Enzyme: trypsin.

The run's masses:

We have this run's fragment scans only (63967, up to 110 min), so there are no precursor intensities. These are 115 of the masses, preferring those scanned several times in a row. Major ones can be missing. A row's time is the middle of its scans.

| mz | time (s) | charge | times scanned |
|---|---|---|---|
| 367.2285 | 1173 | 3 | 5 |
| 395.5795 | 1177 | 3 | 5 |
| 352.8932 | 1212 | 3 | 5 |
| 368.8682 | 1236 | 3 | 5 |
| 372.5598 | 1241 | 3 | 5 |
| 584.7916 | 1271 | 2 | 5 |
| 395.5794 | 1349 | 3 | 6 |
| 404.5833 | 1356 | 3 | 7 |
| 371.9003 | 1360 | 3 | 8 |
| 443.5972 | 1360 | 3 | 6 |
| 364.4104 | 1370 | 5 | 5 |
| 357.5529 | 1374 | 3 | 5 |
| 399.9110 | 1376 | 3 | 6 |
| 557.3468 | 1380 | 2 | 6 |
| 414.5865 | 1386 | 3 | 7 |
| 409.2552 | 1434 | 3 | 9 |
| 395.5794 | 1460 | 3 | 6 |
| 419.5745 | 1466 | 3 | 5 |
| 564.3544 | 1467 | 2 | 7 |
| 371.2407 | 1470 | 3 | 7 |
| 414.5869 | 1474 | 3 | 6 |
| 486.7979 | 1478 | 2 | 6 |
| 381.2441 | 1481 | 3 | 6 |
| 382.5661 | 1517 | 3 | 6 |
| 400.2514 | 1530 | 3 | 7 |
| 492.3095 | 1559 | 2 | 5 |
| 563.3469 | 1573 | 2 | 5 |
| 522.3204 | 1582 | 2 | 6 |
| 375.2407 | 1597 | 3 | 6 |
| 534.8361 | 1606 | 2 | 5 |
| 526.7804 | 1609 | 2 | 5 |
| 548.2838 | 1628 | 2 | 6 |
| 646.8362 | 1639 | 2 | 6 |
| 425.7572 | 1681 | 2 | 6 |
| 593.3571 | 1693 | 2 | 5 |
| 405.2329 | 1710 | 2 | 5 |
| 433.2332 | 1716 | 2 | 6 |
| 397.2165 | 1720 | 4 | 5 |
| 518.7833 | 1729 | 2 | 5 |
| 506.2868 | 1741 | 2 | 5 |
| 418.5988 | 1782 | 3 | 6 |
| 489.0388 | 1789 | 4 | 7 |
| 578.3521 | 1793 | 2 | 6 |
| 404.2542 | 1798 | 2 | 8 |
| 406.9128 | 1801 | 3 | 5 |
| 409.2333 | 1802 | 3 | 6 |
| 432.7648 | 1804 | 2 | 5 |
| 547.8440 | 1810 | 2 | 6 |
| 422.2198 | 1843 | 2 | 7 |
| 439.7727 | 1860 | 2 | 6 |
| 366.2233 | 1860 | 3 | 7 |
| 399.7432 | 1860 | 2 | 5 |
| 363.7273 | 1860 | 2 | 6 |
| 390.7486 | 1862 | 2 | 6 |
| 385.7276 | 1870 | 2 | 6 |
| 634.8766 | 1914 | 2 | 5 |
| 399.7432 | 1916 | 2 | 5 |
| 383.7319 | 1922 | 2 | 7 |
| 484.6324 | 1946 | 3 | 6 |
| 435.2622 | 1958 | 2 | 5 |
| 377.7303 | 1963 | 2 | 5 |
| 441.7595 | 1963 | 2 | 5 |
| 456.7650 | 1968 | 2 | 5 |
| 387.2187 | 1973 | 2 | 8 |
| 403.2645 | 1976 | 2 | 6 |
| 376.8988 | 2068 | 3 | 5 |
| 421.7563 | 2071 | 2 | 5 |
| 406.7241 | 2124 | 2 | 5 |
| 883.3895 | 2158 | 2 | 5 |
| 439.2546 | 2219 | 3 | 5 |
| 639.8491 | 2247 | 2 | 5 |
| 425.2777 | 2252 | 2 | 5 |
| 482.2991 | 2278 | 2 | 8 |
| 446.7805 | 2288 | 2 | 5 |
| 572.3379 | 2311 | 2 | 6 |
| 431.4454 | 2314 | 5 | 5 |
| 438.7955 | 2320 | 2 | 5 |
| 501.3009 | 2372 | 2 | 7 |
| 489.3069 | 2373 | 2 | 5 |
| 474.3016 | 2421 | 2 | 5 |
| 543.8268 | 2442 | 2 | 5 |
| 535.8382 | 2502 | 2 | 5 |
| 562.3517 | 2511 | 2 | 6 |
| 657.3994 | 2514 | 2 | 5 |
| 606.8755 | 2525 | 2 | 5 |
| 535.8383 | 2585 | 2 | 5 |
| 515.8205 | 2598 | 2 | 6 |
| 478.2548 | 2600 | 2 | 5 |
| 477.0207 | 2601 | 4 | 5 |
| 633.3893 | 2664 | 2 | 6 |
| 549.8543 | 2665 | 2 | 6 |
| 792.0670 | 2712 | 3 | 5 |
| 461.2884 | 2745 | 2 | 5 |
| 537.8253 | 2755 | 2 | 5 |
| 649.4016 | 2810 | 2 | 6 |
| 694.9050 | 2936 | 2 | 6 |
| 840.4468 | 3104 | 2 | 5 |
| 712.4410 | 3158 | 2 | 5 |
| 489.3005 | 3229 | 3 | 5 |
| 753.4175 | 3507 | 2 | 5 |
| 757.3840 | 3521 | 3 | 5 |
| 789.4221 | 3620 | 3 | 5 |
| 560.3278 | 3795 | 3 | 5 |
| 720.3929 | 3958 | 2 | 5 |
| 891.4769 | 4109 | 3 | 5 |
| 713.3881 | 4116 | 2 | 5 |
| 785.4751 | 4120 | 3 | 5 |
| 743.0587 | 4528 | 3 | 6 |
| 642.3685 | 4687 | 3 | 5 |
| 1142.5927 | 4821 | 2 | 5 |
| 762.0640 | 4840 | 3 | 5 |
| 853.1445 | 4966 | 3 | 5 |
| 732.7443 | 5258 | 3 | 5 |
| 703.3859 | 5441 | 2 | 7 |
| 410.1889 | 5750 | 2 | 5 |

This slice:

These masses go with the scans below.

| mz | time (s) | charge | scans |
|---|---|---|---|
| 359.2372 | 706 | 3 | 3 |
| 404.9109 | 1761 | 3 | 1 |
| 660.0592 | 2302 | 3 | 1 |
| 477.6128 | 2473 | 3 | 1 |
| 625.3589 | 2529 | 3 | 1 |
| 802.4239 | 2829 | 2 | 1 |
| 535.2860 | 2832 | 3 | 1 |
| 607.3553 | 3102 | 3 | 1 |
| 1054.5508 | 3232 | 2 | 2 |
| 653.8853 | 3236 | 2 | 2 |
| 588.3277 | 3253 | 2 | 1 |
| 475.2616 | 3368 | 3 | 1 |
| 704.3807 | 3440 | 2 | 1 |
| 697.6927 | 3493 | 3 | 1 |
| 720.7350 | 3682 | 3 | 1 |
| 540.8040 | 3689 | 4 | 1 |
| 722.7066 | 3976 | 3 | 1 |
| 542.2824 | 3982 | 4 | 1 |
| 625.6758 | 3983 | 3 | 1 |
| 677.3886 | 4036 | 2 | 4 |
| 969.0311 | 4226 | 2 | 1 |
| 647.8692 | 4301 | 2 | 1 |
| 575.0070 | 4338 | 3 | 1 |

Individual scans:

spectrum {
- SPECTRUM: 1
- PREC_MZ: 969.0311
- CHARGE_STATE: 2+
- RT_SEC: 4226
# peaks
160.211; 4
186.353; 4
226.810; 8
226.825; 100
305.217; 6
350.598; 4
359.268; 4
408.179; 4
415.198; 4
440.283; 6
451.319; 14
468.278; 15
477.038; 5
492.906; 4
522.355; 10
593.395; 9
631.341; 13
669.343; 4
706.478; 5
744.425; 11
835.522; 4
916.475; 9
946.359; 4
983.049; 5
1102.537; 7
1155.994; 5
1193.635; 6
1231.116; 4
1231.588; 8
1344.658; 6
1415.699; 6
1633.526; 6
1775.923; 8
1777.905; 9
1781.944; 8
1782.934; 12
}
Ions assigned: y1 451.319, y2 522.355, y3 593.395, y4 706.478, y5 835.522, y9 1193.635, b1 468.278, b2 631.341, b3 744.425, b5 916.475, b7 1102.537, b8 1231.588, b9 1344.658, b10 1415.699, a1 440.283, whole tag 305.217
Proposed peptide: [TMTpro]-YYLGN[Deamidated]ADEIAAK[TMTpro] 0.95

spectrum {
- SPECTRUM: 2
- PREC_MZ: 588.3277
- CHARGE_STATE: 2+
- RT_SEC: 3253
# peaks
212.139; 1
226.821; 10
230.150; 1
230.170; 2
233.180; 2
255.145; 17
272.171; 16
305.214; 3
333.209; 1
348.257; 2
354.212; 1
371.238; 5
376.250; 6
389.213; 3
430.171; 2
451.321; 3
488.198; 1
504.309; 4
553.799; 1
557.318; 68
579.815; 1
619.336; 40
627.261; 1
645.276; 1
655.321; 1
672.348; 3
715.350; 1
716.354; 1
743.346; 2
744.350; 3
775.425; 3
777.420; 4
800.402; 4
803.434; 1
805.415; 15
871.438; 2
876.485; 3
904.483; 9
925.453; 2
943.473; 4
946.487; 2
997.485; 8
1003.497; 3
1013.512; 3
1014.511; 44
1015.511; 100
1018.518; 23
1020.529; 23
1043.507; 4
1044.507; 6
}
Ions assigned: y2 272.171, y3 371.238, y4 557.318, y5 672.348, y6 800.402, b1 376.250, b2 504.309, b3 619.336, b4 805.415, b5 904.483, y2-NH3 255.145, y3-NH3 354.212, y5-NH3 655.321, a1 348.257, a4 777.420, a5 876.485, parent-NH3 2+ 579.815, internal-QDW 430.171, whole tag 305.214
Proposed peptide: [TMTpro]-AQDWVPR 0.99

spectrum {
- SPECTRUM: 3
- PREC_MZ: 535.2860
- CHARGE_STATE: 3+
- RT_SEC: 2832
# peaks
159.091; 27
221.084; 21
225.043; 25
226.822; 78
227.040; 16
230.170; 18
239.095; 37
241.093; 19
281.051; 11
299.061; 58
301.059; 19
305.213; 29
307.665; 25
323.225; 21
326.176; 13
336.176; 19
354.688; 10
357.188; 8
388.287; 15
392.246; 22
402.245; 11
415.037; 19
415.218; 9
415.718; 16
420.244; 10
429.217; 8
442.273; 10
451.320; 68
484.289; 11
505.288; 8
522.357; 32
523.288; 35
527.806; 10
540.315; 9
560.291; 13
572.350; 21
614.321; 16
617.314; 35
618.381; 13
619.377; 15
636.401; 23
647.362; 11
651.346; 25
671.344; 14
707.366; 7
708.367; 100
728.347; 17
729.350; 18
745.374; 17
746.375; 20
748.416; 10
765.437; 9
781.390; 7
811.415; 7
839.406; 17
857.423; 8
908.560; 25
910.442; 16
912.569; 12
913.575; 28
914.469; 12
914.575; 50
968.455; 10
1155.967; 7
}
Ions assigned: y1 451.320, y2 522.357, y3 636.401, y4 765.437, b1 392.246, b2 523.288, b3 651.346, b4 708.367, b5 839.406, b6 968.455, y3-NH3 619.377, y4-NH3 748.416, a5 811.415, whole tag 305.213
Proposed peptide: [TMTpro]-SMQGMENAK[TMTpro] 0.99
Likely also present: [TMTpro]-HGDGWQGWQAR, charge 3, m/z 534.60; its peaks: y4 560.291, b3 614.321, y5 617.314, b4 671.344, y6 745.374, b5 857.423

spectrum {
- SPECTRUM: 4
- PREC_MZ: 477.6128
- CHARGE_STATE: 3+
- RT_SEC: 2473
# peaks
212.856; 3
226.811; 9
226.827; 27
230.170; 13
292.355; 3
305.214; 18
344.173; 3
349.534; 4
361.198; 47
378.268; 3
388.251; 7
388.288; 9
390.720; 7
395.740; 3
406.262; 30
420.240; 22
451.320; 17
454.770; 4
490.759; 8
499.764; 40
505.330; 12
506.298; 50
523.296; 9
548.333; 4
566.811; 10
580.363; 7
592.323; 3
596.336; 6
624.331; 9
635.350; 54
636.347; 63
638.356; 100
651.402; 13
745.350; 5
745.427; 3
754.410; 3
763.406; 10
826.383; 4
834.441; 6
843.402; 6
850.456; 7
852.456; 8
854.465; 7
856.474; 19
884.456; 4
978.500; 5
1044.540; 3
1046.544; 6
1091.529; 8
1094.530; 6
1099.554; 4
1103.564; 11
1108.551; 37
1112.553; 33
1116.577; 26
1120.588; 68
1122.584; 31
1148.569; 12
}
Ions assigned: y1 451.320, y2 580.363, y3 651.402, y6 2+ 506.298, b1 420.240, b3 624.331, b4 2+ 390.720, b6 2+ 490.759, y4-NH3 2+ 395.740, b4-NH3 763.406, b5-NH3 834.441, a3 596.336, whole tag 305.214
Proposed peptide: [TMTpro]-DGFRAEK[TMTpro] 0.98

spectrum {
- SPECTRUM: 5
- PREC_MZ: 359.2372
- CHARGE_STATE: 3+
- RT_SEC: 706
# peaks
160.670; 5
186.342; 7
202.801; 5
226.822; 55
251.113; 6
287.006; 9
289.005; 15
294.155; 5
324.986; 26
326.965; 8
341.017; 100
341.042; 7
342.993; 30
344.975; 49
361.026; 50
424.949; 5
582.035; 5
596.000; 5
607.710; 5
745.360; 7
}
Ions assigned: -
Proposed peptide: no confident match

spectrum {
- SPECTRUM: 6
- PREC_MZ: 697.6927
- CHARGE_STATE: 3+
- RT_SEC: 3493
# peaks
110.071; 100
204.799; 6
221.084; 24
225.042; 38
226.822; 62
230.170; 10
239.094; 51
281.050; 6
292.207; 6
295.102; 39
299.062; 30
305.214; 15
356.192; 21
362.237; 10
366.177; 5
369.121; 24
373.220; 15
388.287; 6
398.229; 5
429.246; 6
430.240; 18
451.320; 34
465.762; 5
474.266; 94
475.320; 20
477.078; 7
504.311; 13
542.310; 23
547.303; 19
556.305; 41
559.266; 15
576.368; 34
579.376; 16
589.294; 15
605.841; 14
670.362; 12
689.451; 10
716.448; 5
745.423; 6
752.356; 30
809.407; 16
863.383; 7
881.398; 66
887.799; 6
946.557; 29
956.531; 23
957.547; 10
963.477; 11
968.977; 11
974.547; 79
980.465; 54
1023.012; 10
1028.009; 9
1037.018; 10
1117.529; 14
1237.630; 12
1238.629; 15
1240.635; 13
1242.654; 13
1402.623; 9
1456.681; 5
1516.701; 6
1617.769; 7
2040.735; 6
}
Ions assigned: y3 373.220, y4 474.266, y5 589.294, y6 752.356, y7 881.398, y8 980.465, y9 1117.529, y9 2+ 559.266, y12 1402.623, b1 362.237, b2 475.320, b3 576.368, b4 689.451, b7 974.547, b8 2+ 556.305, b9 2+ 605.841, b10 2+ 670.362, b12 2+ 809.407, y3-NH3 356.192, y7-H2O 863.383, b7-H2O 956.531, b8-H2O 2+ 547.303, a7 946.557, internal-HVE 366.177, imm H 110.071, whole tag 305.214
Proposed peptide: [TMTpro]-GITIN[Ammonia-loss]TSHVEYDTPTR 0.70

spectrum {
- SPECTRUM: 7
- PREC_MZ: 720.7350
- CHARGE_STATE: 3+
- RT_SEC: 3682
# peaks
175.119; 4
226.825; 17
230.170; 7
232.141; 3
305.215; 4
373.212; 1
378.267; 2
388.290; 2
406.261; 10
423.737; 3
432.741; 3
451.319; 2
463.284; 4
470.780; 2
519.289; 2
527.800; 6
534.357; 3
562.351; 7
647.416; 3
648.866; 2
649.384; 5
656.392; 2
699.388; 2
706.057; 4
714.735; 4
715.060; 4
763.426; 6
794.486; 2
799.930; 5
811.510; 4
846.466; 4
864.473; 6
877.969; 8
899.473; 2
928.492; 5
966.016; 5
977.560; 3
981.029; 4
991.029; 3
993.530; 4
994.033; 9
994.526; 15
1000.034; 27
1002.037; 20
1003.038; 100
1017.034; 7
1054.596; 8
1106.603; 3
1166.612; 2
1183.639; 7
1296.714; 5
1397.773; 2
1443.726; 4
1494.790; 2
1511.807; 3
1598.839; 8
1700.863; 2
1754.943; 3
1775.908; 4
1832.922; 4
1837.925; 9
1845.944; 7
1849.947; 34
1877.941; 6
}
Ions assigned: y1 175.119, y2 232.141, y4 811.510, y5 2+ 470.780, y6 1054.596, y6 2+ 527.800, y7 1183.639, y8 1296.714, y8 2+ 648.866, y9 1397.773, y9 2+ 699.388, y10 1511.807, y11 1598.839, y11 2+ 799.930, y13 1754.943, y13 2+ 877.969, b1 406.261, b2 463.284, b3 562.351, b4 649.384, b5 763.426, b6 864.473, b7 977.560, b8 1106.603, y3-NH3 647.416, y4-NH3 794.486, y6-NH3 2+ 519.289, y7-NH3 1166.612, y10-NH3 1494.790, b6-H2O 846.466, a1 378.267, a3 534.357, parent-H2O 3+ 714.735, parent-NH3 3+ 715.060, whole tag 305.215
Proposed peptide: [TMTpro]-TGVSNTLENEFK[TMTpro]GR 0.99

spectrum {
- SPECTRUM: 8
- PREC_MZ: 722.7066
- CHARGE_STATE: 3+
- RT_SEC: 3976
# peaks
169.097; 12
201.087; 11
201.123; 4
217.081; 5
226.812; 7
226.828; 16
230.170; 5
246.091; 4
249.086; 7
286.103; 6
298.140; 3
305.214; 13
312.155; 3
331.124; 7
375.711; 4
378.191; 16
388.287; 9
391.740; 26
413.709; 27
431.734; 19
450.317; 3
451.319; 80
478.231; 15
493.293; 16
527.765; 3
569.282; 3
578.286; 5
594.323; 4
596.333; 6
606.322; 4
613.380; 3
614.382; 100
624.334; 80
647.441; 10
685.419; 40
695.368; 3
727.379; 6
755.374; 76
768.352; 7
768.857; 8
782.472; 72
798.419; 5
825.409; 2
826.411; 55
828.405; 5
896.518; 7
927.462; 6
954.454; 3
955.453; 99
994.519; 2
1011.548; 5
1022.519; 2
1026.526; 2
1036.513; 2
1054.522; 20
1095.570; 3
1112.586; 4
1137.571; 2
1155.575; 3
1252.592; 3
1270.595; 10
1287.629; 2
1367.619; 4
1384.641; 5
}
Ions assigned: y1 451.319, y2 614.382, y3 685.419, y4 782.472, y4 2+ 391.740, y5 896.518, y6 1011.548, y7 1112.586, b2 493.293, b3 624.334, b4 755.374, b5 826.411, b6 955.453, b7 1054.522, b8 1155.575, b9 1270.595, b10 1384.641, y6-NH3 994.519, y7-NH3 1095.570, y12-H2O 2+ 828.405, b7-H2O 1036.513, b9-H2O 1252.592, b10-NH3 1367.619, a3 596.333, a4 727.379, a5 798.419, a6 927.462, a7 1026.526, internal-PA 169.097, internal-AE 201.087, internal-VT 201.123, internal-TD 217.081, internal-TDN 331.124, whole tag 305.214
Proposed peptide: [TMTpro]-STMMAEVTDNPAYK[TMTpro] 0.99

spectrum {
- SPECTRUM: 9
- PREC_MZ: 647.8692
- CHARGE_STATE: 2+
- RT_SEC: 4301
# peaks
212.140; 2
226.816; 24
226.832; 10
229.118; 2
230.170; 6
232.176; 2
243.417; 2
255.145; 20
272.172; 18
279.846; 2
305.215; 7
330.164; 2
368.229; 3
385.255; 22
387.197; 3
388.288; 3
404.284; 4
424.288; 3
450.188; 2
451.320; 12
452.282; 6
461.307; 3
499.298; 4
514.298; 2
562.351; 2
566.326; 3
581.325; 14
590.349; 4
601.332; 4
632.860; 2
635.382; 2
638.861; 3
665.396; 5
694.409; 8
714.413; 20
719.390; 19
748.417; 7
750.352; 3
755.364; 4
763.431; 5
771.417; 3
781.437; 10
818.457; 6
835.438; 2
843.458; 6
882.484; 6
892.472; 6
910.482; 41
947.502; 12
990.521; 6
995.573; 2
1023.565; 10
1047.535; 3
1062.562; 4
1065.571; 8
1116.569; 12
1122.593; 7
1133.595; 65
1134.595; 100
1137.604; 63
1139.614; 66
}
Ions assigned: y2 272.172, y3 385.255, y4 514.298, y5 601.332, y6 714.413, y7 843.458, b1 452.282, b2 581.325, b3 694.409, b4 781.437, b5 910.482, b6 1023.565, y2-NH3 255.145, y3-NH3 368.229, b4-H2O 763.431, b5-H2O 892.472, a1 424.288, a5 882.484, a6 995.573, parent-H2O 2+ 638.861, internal-ELS 330.164, whole tag 305.215
Proposed peptide: [TMTpro]-FELSEIPR 0.99

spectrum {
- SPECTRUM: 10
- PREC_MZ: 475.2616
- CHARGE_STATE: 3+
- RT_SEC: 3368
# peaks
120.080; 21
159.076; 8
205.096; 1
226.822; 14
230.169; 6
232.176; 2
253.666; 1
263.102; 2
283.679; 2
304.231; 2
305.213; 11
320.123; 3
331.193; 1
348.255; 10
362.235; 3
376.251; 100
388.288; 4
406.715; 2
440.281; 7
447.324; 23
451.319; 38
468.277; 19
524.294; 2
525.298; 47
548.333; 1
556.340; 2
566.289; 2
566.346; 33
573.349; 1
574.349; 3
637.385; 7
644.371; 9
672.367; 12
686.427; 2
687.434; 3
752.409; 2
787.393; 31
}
Ions assigned: y1 451.319, y2 566.346, y2 2+ 283.679, y3 637.385, y4 752.409, b1 468.277, b2 525.298, b3 672.367, b4 787.393, y2-H2O 548.333, a1 440.281, a3 644.371, internal-GF 205.096, internal-FD 263.102, internal-GFD 320.123, imm F 120.080, whole tag 305.213
Proposed peptide: [TMTpro]-YGFDADK[TMTpro] 0.99

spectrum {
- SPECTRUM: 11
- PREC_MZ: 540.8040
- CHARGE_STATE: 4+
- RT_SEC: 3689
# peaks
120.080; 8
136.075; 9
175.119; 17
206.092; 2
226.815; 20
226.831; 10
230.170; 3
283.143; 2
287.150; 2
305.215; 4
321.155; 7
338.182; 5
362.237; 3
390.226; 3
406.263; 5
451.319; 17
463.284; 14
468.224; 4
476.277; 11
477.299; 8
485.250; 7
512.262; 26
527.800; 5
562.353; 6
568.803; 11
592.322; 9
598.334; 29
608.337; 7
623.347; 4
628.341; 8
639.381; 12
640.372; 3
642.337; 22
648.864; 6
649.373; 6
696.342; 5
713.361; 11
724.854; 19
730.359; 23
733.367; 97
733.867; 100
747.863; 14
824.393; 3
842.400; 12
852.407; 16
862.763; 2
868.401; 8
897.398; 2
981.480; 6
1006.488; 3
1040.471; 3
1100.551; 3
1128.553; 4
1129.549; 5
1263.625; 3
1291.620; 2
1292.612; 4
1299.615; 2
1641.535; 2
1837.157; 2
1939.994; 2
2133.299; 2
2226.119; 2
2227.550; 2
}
Same neutral mass as scan 7, at another charge and at about the same time. Recurring here: scan 7's b1, b2, b3, y1, y6 2+ and y8 2+.
Ions assigned: y1 175.119, y6 2+ 527.800, y7 2+ 592.322, y8 2+ 648.864, b1 406.263, b2 463.284, b3 562.353, imm F 120.080, whole tag 305.215
Proposed peptide: [TMTpro]-TGVSNTLENEFK[TMTpro]GR 0.90
Likely also present: [TMTpro]-GNFREDLFYR, charge 3, m/z 540.95; its peaks: y2 338.182, b2 476.277, y3 485.250, y4 598.334, b3 623.347, y5 713.361, y6 842.400

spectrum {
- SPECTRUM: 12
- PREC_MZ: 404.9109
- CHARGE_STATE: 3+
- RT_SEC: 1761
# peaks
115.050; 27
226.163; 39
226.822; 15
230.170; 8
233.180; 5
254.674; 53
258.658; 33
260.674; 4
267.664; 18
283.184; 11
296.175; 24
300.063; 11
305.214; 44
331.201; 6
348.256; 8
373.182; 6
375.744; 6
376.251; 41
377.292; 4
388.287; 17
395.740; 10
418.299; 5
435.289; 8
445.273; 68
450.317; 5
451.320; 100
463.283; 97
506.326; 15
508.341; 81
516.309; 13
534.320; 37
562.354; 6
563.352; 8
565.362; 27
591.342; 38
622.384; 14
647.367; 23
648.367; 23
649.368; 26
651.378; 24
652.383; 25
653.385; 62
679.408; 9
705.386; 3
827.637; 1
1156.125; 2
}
Ions assigned: y1 451.320, y1 2+ 226.163, y2 508.341, y2 2+ 254.674, y3 565.362, y3 2+ 283.184, y4 622.384, y5 679.408, b1 376.251, b2 463.283, b3 534.320, b4 591.342, b5 648.367, b6 705.386, b2-H2O 445.273, b3-H2O 516.309, a1 348.256, a2 435.289, a3 506.326, internal-GG 115.050, whole tag 305.214
Proposed peptide: [TMTpro]-ASAGGGGK[TMTpro] 0.99

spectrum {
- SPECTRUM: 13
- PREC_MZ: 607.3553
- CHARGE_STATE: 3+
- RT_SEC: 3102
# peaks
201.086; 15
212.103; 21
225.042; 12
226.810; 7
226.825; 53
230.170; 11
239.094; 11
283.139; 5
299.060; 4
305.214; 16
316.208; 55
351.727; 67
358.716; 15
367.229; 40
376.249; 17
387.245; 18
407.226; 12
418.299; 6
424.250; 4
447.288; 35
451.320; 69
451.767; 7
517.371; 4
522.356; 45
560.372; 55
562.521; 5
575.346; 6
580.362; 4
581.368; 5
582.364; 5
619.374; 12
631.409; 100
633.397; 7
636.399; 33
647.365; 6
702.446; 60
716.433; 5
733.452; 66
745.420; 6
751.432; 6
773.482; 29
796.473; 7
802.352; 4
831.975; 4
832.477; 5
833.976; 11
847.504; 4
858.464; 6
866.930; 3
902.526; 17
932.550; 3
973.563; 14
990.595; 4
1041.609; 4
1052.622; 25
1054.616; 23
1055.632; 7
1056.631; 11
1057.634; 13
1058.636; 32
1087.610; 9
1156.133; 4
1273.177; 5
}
Ions assigned: y1 451.320, y2 522.356, y3 636.399, y4 733.452, y4 2+ 367.229, y5 2+ 424.250, b1 376.249, b2 447.288, b3 560.372, b4 631.409, b5 702.446, b6 773.482, b7 902.526, b8 973.563, b9 1087.610, y3-NH3 619.374, y4-NH3 2+ 358.716, internal-AQ[Deamidated] 201.086, internal-NP 212.103, internal-ANP 283.139, whole tag 305.214
Proposed peptide: [TMTpro]-AAIAAAQ[Deamidated]ANPNAK[TMTpro] 0.99

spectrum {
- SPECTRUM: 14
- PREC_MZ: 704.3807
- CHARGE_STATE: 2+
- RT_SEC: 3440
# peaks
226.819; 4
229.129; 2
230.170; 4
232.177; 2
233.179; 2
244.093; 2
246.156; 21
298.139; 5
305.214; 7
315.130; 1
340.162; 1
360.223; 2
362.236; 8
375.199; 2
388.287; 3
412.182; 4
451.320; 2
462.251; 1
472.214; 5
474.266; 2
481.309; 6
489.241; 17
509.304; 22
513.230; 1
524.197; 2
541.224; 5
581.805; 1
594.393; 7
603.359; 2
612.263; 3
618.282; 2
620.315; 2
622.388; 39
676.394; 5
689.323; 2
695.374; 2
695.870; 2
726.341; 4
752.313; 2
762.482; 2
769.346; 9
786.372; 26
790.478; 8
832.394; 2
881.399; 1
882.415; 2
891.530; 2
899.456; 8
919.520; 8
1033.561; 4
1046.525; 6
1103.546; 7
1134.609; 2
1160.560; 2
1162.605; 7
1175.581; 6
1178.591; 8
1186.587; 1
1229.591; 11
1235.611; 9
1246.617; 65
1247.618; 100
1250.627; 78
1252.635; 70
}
Ions assigned: y2 246.156, y3 375.199, y4 489.241, y5 618.282, y6 689.323, y7 786.372, y8 899.456, y9 1046.525, b1 362.236, b2 509.304, b3 622.388, b5 790.478, b6 919.520, b7 1033.561, b8 1162.605, y2-NH3 229.129, y4-NH3 472.214, y7-NH3 769.346, a2 481.309, a3 594.393, a5 762.482, a6 891.530, a8 1134.609, parent-H2O 2+ 695.374, parent-NH3 2+ 695.870, internal-PAE 298.139, internal-AEN 315.130, internal-PAEN 412.182, internal-PAENE 541.224, internal-PAENEA 612.263, whole tag 305.214
Proposed peptide: [TMTpro]-GFLPAENEAR 0.99

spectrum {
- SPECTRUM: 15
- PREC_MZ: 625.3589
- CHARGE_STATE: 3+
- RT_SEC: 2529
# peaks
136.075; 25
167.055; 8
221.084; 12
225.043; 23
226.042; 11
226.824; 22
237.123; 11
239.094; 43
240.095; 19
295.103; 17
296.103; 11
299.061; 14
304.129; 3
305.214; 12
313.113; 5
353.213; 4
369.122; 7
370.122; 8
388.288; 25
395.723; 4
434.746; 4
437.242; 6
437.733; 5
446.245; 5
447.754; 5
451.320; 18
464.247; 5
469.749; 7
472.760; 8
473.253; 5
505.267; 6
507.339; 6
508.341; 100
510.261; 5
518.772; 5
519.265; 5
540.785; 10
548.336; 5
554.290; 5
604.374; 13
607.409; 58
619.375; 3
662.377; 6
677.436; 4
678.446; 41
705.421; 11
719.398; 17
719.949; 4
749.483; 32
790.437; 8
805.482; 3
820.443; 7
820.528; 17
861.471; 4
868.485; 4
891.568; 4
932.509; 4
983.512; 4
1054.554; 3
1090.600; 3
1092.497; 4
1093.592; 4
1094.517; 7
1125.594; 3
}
Ions assigned: y1 451.320, y2 508.341, y3 607.409, y4 678.446, y5 749.483, y6 820.528, y9 2+ 719.949, y11 2+ 805.482, b5 868.485, b5 2+ 434.746, b6 983.512, b7 1054.554, b8 1125.594, b3-H2O 304.129, b7-H2O 2+ 518.772, b7-NH3 2+ 519.265, b8-H2O 2+ 554.290, a2 237.123, internal-K[TMTpro]D 548.336, internal-GNK[TMTpro] 604.374, internal-K[TMTpro]DA 619.375, internal-NK[TMTpro]D 662.377, internal-TGNK[TMTpro] 705.421, internal-GNK[TMTpro]D 719.398, imm Y 136.075, whole tag 305.214
Proposed peptide: YTGNK[TMTpro]DAAAAVGK[TMTpro] 0.99

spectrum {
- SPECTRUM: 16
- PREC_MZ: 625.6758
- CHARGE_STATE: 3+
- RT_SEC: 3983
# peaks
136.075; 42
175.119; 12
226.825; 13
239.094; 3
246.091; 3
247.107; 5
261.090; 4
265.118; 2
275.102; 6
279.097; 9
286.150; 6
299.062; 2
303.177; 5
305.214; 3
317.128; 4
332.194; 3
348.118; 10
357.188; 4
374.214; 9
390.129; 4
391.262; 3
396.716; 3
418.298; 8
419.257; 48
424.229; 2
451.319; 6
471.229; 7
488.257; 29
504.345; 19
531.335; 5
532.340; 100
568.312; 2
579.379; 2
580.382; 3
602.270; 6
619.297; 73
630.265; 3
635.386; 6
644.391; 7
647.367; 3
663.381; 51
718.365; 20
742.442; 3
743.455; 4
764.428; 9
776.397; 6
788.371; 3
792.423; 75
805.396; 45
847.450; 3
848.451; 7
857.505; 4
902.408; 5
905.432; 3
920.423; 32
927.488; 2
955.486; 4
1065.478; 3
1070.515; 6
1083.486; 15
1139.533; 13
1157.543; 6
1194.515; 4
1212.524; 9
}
Ions assigned: y1 175.119, y9 905.432, b1 418.298, b3 644.391, b4 743.455, b5 857.505, whole tag 305.214
Proposed peptide: [TMTpro]-LPEVNLESSATPTGR 0.55
Likely also present: [TMTpro]-NLMEYDSVMNAQR, charge 3, m/z 625.64; its peaks: y2 303.177, y3 374.214, y4 488.257, b2 532.340, y5 619.297, b3 663.381, y6 718.365, b4 792.423, y7 805.396, y8 920.423, b5 955.486, b6 1070.515, y9 1083.486, b7 1157.543, y10 1212.524

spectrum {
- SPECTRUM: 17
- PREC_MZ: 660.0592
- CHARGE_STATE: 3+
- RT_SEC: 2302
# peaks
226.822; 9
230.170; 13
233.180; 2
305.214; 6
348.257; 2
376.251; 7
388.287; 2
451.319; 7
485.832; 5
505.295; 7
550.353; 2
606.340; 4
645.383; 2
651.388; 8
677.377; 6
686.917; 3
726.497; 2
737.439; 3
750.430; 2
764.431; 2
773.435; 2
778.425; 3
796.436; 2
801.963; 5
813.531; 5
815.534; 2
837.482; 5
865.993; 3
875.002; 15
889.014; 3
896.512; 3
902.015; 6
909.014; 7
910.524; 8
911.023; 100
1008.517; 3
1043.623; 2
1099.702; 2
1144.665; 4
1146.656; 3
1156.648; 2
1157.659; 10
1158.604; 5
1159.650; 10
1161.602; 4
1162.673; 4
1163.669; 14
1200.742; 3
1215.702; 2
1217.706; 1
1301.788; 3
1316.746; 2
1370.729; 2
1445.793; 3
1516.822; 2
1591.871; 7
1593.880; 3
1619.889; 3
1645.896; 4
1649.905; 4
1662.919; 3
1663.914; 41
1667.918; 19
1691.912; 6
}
Ions assigned: y1 451.319, y3 2+ 485.832, y4 1099.702, y4 2+ 550.353, y5 1200.742, y6 1301.788, y7 2+ 686.917, y8 2+ 737.439, y9 2+ 801.963, b1 376.251, b2 505.295, b3 606.340, b4 677.377, b5 778.425, b7 1008.517, b9 2+ 764.431, a1 348.257, a5 750.430, whole tag 305.214
Proposed peptide: [TMTpro]-AQ[Deamidated]TATTESK[TMTpro]K[TMTpro] 0.99

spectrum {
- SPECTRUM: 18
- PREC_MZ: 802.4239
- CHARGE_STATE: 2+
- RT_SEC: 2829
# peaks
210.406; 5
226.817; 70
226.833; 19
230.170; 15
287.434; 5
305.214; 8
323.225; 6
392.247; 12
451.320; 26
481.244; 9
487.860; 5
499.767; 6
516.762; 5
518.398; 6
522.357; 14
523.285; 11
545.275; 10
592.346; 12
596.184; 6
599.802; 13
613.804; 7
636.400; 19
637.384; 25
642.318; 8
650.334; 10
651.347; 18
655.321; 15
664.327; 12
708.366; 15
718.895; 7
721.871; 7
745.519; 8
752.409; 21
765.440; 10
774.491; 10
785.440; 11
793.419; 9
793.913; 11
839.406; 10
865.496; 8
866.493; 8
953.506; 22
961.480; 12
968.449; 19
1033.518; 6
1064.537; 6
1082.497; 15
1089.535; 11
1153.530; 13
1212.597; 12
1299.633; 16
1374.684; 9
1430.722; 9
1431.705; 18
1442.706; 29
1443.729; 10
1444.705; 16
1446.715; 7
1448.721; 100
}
Same neutral mass as scan 3, at another charge and at about the same time. The peaks in common include that scan's b3, b4, b5, b6, y1, y2, y3 and y4.
Ions assigned: y1 451.320, y2 522.357, y3 636.400, y4 765.440, y6 953.506, y8 1212.597, b1 392.247, b2 523.285, b3 651.347, b4 708.366, b5 839.406, b6 968.449, b7 1082.497, b8 1153.530, y7-NH3 1064.537, parent-H2O 2+ 793.419, parent-NH3 2+ 793.913, whole tag 305.214
Proposed peptide: [TMTpro]-SMQGMENAK[TMTpro] 0.99

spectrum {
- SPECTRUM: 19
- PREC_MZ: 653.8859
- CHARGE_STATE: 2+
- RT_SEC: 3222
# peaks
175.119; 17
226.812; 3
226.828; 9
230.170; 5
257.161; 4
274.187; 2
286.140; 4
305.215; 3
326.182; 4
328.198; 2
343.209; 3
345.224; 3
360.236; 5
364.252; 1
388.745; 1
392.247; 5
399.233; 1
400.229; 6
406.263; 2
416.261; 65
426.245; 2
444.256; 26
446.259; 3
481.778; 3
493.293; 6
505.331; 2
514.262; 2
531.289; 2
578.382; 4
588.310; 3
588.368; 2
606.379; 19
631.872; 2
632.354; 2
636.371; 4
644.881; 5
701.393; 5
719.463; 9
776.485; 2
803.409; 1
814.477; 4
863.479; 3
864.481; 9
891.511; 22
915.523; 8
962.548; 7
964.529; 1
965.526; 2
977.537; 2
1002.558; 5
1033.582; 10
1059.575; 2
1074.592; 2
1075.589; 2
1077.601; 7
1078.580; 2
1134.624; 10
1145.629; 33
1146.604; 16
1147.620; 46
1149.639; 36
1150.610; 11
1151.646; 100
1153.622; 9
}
Ions assigned: y1 175.119, y2 274.187, y3 345.224, y4 416.261, y5 531.289, y6 588.310, y7 701.393, y8 814.477, y9 915.523, b1 392.247, b2 493.293, b3 606.379, b4 719.463, b5 776.485, b6 891.511, b7 962.548, b8 1033.582, y2-NH3 257.161, y3-NH3 328.198, y4-NH3 399.233, y5-NH3 514.262, b3-H2O 588.368, a1 364.252, a3 578.382, parent-H2O 2+ 644.881, internal-IGD 286.140, whole tag 305.215
Proposed peptide: [TMTpro]-STIIGDAAVR 0.99
Likely also present: [TMTpro]-TVMLDTPAR, charge 2, m/z 654.37; its peaks: y3 343.209, y4 444.256, b2 505.331, b3 636.371, y7 803.409, b5 864.481, b6 965.526

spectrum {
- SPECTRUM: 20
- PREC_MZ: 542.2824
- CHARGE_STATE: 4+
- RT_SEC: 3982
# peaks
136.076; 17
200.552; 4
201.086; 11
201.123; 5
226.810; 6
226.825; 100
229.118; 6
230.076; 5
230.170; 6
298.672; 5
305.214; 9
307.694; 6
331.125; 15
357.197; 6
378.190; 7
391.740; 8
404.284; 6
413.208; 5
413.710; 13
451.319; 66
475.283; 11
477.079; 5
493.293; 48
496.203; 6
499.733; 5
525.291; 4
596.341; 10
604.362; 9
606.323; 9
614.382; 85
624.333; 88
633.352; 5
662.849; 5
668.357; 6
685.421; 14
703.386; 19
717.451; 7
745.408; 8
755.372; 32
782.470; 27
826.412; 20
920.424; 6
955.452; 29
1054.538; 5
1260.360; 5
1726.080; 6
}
Same neutral mass as scan 8, in a different charge state and at about the same time. The peaks in common include scan 8's b4, b5, b6, y1, y2, y3, y4 and y4 2+.
Ions assigned: y1 451.319, y2 614.382, y2 2+ 307.694, y3 685.421, y4 782.470, y4 2+ 391.740, b2 493.293, b3 624.333, b4 755.372, b5 826.412, b6 955.452, b2-H2O 475.283, a3 596.341, internal-AE 201.086, internal-VT 201.123, internal-EV 229.118, internal-DN 230.076, internal-TDN 331.125, imm Y 136.076, whole tag 305.214
Proposed peptide: [TMTpro]-STMMAEVTDNPAYK[TMTpro] 0.99

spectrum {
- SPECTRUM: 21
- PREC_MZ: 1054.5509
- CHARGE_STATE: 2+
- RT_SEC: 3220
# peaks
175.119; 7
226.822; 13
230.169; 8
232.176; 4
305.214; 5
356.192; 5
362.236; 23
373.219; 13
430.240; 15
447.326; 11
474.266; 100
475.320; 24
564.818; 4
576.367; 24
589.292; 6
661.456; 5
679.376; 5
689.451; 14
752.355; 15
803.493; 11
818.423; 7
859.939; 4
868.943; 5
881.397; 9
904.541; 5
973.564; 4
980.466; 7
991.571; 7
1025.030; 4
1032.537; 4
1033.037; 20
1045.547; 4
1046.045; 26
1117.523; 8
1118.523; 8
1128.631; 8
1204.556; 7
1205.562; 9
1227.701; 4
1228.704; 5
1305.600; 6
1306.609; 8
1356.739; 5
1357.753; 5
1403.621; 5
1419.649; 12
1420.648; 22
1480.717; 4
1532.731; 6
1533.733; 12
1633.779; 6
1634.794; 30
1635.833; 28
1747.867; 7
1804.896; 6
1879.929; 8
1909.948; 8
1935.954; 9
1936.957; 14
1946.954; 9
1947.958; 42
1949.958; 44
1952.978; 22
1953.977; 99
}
Ions assigned: y1 175.119, y3 373.219, y4 474.266, y5 589.292, y6 752.355, y7 881.397, y8 980.466, y9 1117.523, y10 1204.556, y11 1305.600, y12 1419.649, y13 1532.731, y14 1633.779, b1 362.236, b2 475.320, b3 576.367, b4 689.451, b5 803.493, b6 904.541, b7 991.571, b8 1128.631, b8 2+ 564.818, b9 1227.701, b10 1356.739, y3-NH3 356.192, b7-H2O 973.564, a2 447.326, a4 661.456, parent-H2O 2+ 1045.547, parent-NH3 2+ 1046.045, whole tag 305.214, y9 iso1 1118.523, y10 iso1 1205.562, b9 iso1 1228.704, y11 iso1 1306.609, b10 iso1 1357.753
Proposed peptide: [TMTpro]-GITINTSHVEYDTPTR 0.99

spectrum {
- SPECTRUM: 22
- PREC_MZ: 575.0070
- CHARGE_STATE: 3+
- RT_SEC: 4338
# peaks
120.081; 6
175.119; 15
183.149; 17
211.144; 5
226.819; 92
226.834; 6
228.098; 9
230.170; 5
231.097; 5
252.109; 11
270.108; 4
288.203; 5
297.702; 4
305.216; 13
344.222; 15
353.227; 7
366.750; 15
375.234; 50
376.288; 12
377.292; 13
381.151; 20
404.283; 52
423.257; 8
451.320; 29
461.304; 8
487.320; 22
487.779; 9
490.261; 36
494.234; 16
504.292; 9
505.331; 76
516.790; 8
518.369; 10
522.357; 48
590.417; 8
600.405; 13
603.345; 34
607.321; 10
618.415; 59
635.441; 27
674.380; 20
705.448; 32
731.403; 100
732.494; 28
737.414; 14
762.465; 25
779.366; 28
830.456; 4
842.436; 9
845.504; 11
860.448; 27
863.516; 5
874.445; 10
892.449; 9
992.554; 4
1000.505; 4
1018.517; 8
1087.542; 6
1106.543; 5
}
Ions assigned: y1 451.320, y2 522.357, y3 635.441, y4 732.494, y4 2+ 366.750, b2 252.109, b3 381.151, b4 494.234, b5 607.321, b7 779.366, b8 892.449, y2-NH3 505.331, y3-NH3 618.415, b8-H2O 874.445, whole tag 305.216
Proposed peptide: NHEIIGDIVPLAK[TMTpro] 0.99

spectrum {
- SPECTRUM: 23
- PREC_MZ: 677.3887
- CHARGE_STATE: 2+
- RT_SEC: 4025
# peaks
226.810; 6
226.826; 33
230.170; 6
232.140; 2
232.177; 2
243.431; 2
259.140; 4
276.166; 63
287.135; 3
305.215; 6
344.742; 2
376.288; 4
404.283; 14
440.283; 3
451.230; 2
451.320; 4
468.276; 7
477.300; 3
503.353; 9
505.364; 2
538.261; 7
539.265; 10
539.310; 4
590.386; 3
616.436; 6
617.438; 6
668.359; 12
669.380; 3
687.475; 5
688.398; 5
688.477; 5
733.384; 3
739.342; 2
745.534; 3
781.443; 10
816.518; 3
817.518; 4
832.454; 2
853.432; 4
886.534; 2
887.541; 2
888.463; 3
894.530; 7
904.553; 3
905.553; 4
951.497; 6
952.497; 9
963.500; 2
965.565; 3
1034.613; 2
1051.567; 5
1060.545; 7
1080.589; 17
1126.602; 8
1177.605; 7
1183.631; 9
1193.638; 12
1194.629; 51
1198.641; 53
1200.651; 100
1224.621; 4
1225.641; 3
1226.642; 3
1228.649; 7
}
Ions assigned: y3 451.230, y4 538.261, b1 404.283, b2 503.353, b3 616.436, b4 687.475, b5 816.518, y2-NH3 287.135, a1 376.288, whole tag 305.215
Proposed peptide: [TMTpro]-VVIAESFER 0.90

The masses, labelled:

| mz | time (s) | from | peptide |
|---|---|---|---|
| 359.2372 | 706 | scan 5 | unknown |
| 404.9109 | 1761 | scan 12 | [TMTpro]-ASAGGGGK[TMTpro] |
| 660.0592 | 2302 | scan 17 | [TMTpro]-AQ[Deamidated]TATTESK[TMTpro]K[TMTpro] |
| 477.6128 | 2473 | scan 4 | [TMTpro]-DGFRAEK[TMTpro] |
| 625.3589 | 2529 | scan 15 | YTGNK[TMTpro]DAAAAVGK[TMTpro] |
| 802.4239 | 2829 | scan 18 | [TMTpro]-SMQGMENAK[TMTpro] |
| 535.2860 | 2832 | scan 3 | [TMTpro]-SMQGMENAK[TMTpro] |
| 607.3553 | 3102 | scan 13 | [TMTpro]-AAIAAAQ[Deamidated]ANPNAK[TMTpro] |
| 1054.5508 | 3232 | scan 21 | [TMTpro]-GITINTSHVEYDTPTR |
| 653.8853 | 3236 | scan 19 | [TMTpro]-STIIGDAAVR |
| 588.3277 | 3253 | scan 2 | [TMTpro]-AQDWVPR |
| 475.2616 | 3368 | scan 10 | [TMTpro]-YGFDADK[TMTpro] |
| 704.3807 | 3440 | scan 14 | [TMTpro]-GFLPAENEAR |
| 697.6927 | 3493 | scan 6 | [TMTpro]-GITIN[Ammonia-loss]TSHVEYDTPTR (uncertain) |
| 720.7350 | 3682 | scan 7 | [TMTpro]-TGVSNTLENEFK[TMTpro]GR |
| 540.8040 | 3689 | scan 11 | [TMTpro]-TGVSNTLENEFK[TMTpro]GR |
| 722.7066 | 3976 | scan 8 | [TMTpro]-STMMAEVTDNPAYK[TMTpro] |
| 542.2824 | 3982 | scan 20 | [TMTpro]-STMMAEVTDNPAYK[TMTpro] |
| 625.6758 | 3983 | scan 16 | [TMTpro]-LPEVNLESSATPTGR (uncertain) |
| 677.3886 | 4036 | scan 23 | [TMTpro]-VVIAESFER |
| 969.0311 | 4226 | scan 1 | [TMTpro]-YYLGN[Deamidated]ADEIAAK[TMTpro] |
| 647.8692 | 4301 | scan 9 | [TMTpro]-FELSEIPR |
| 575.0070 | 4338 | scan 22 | NHEIIGDIVPLAK[TMTpro] |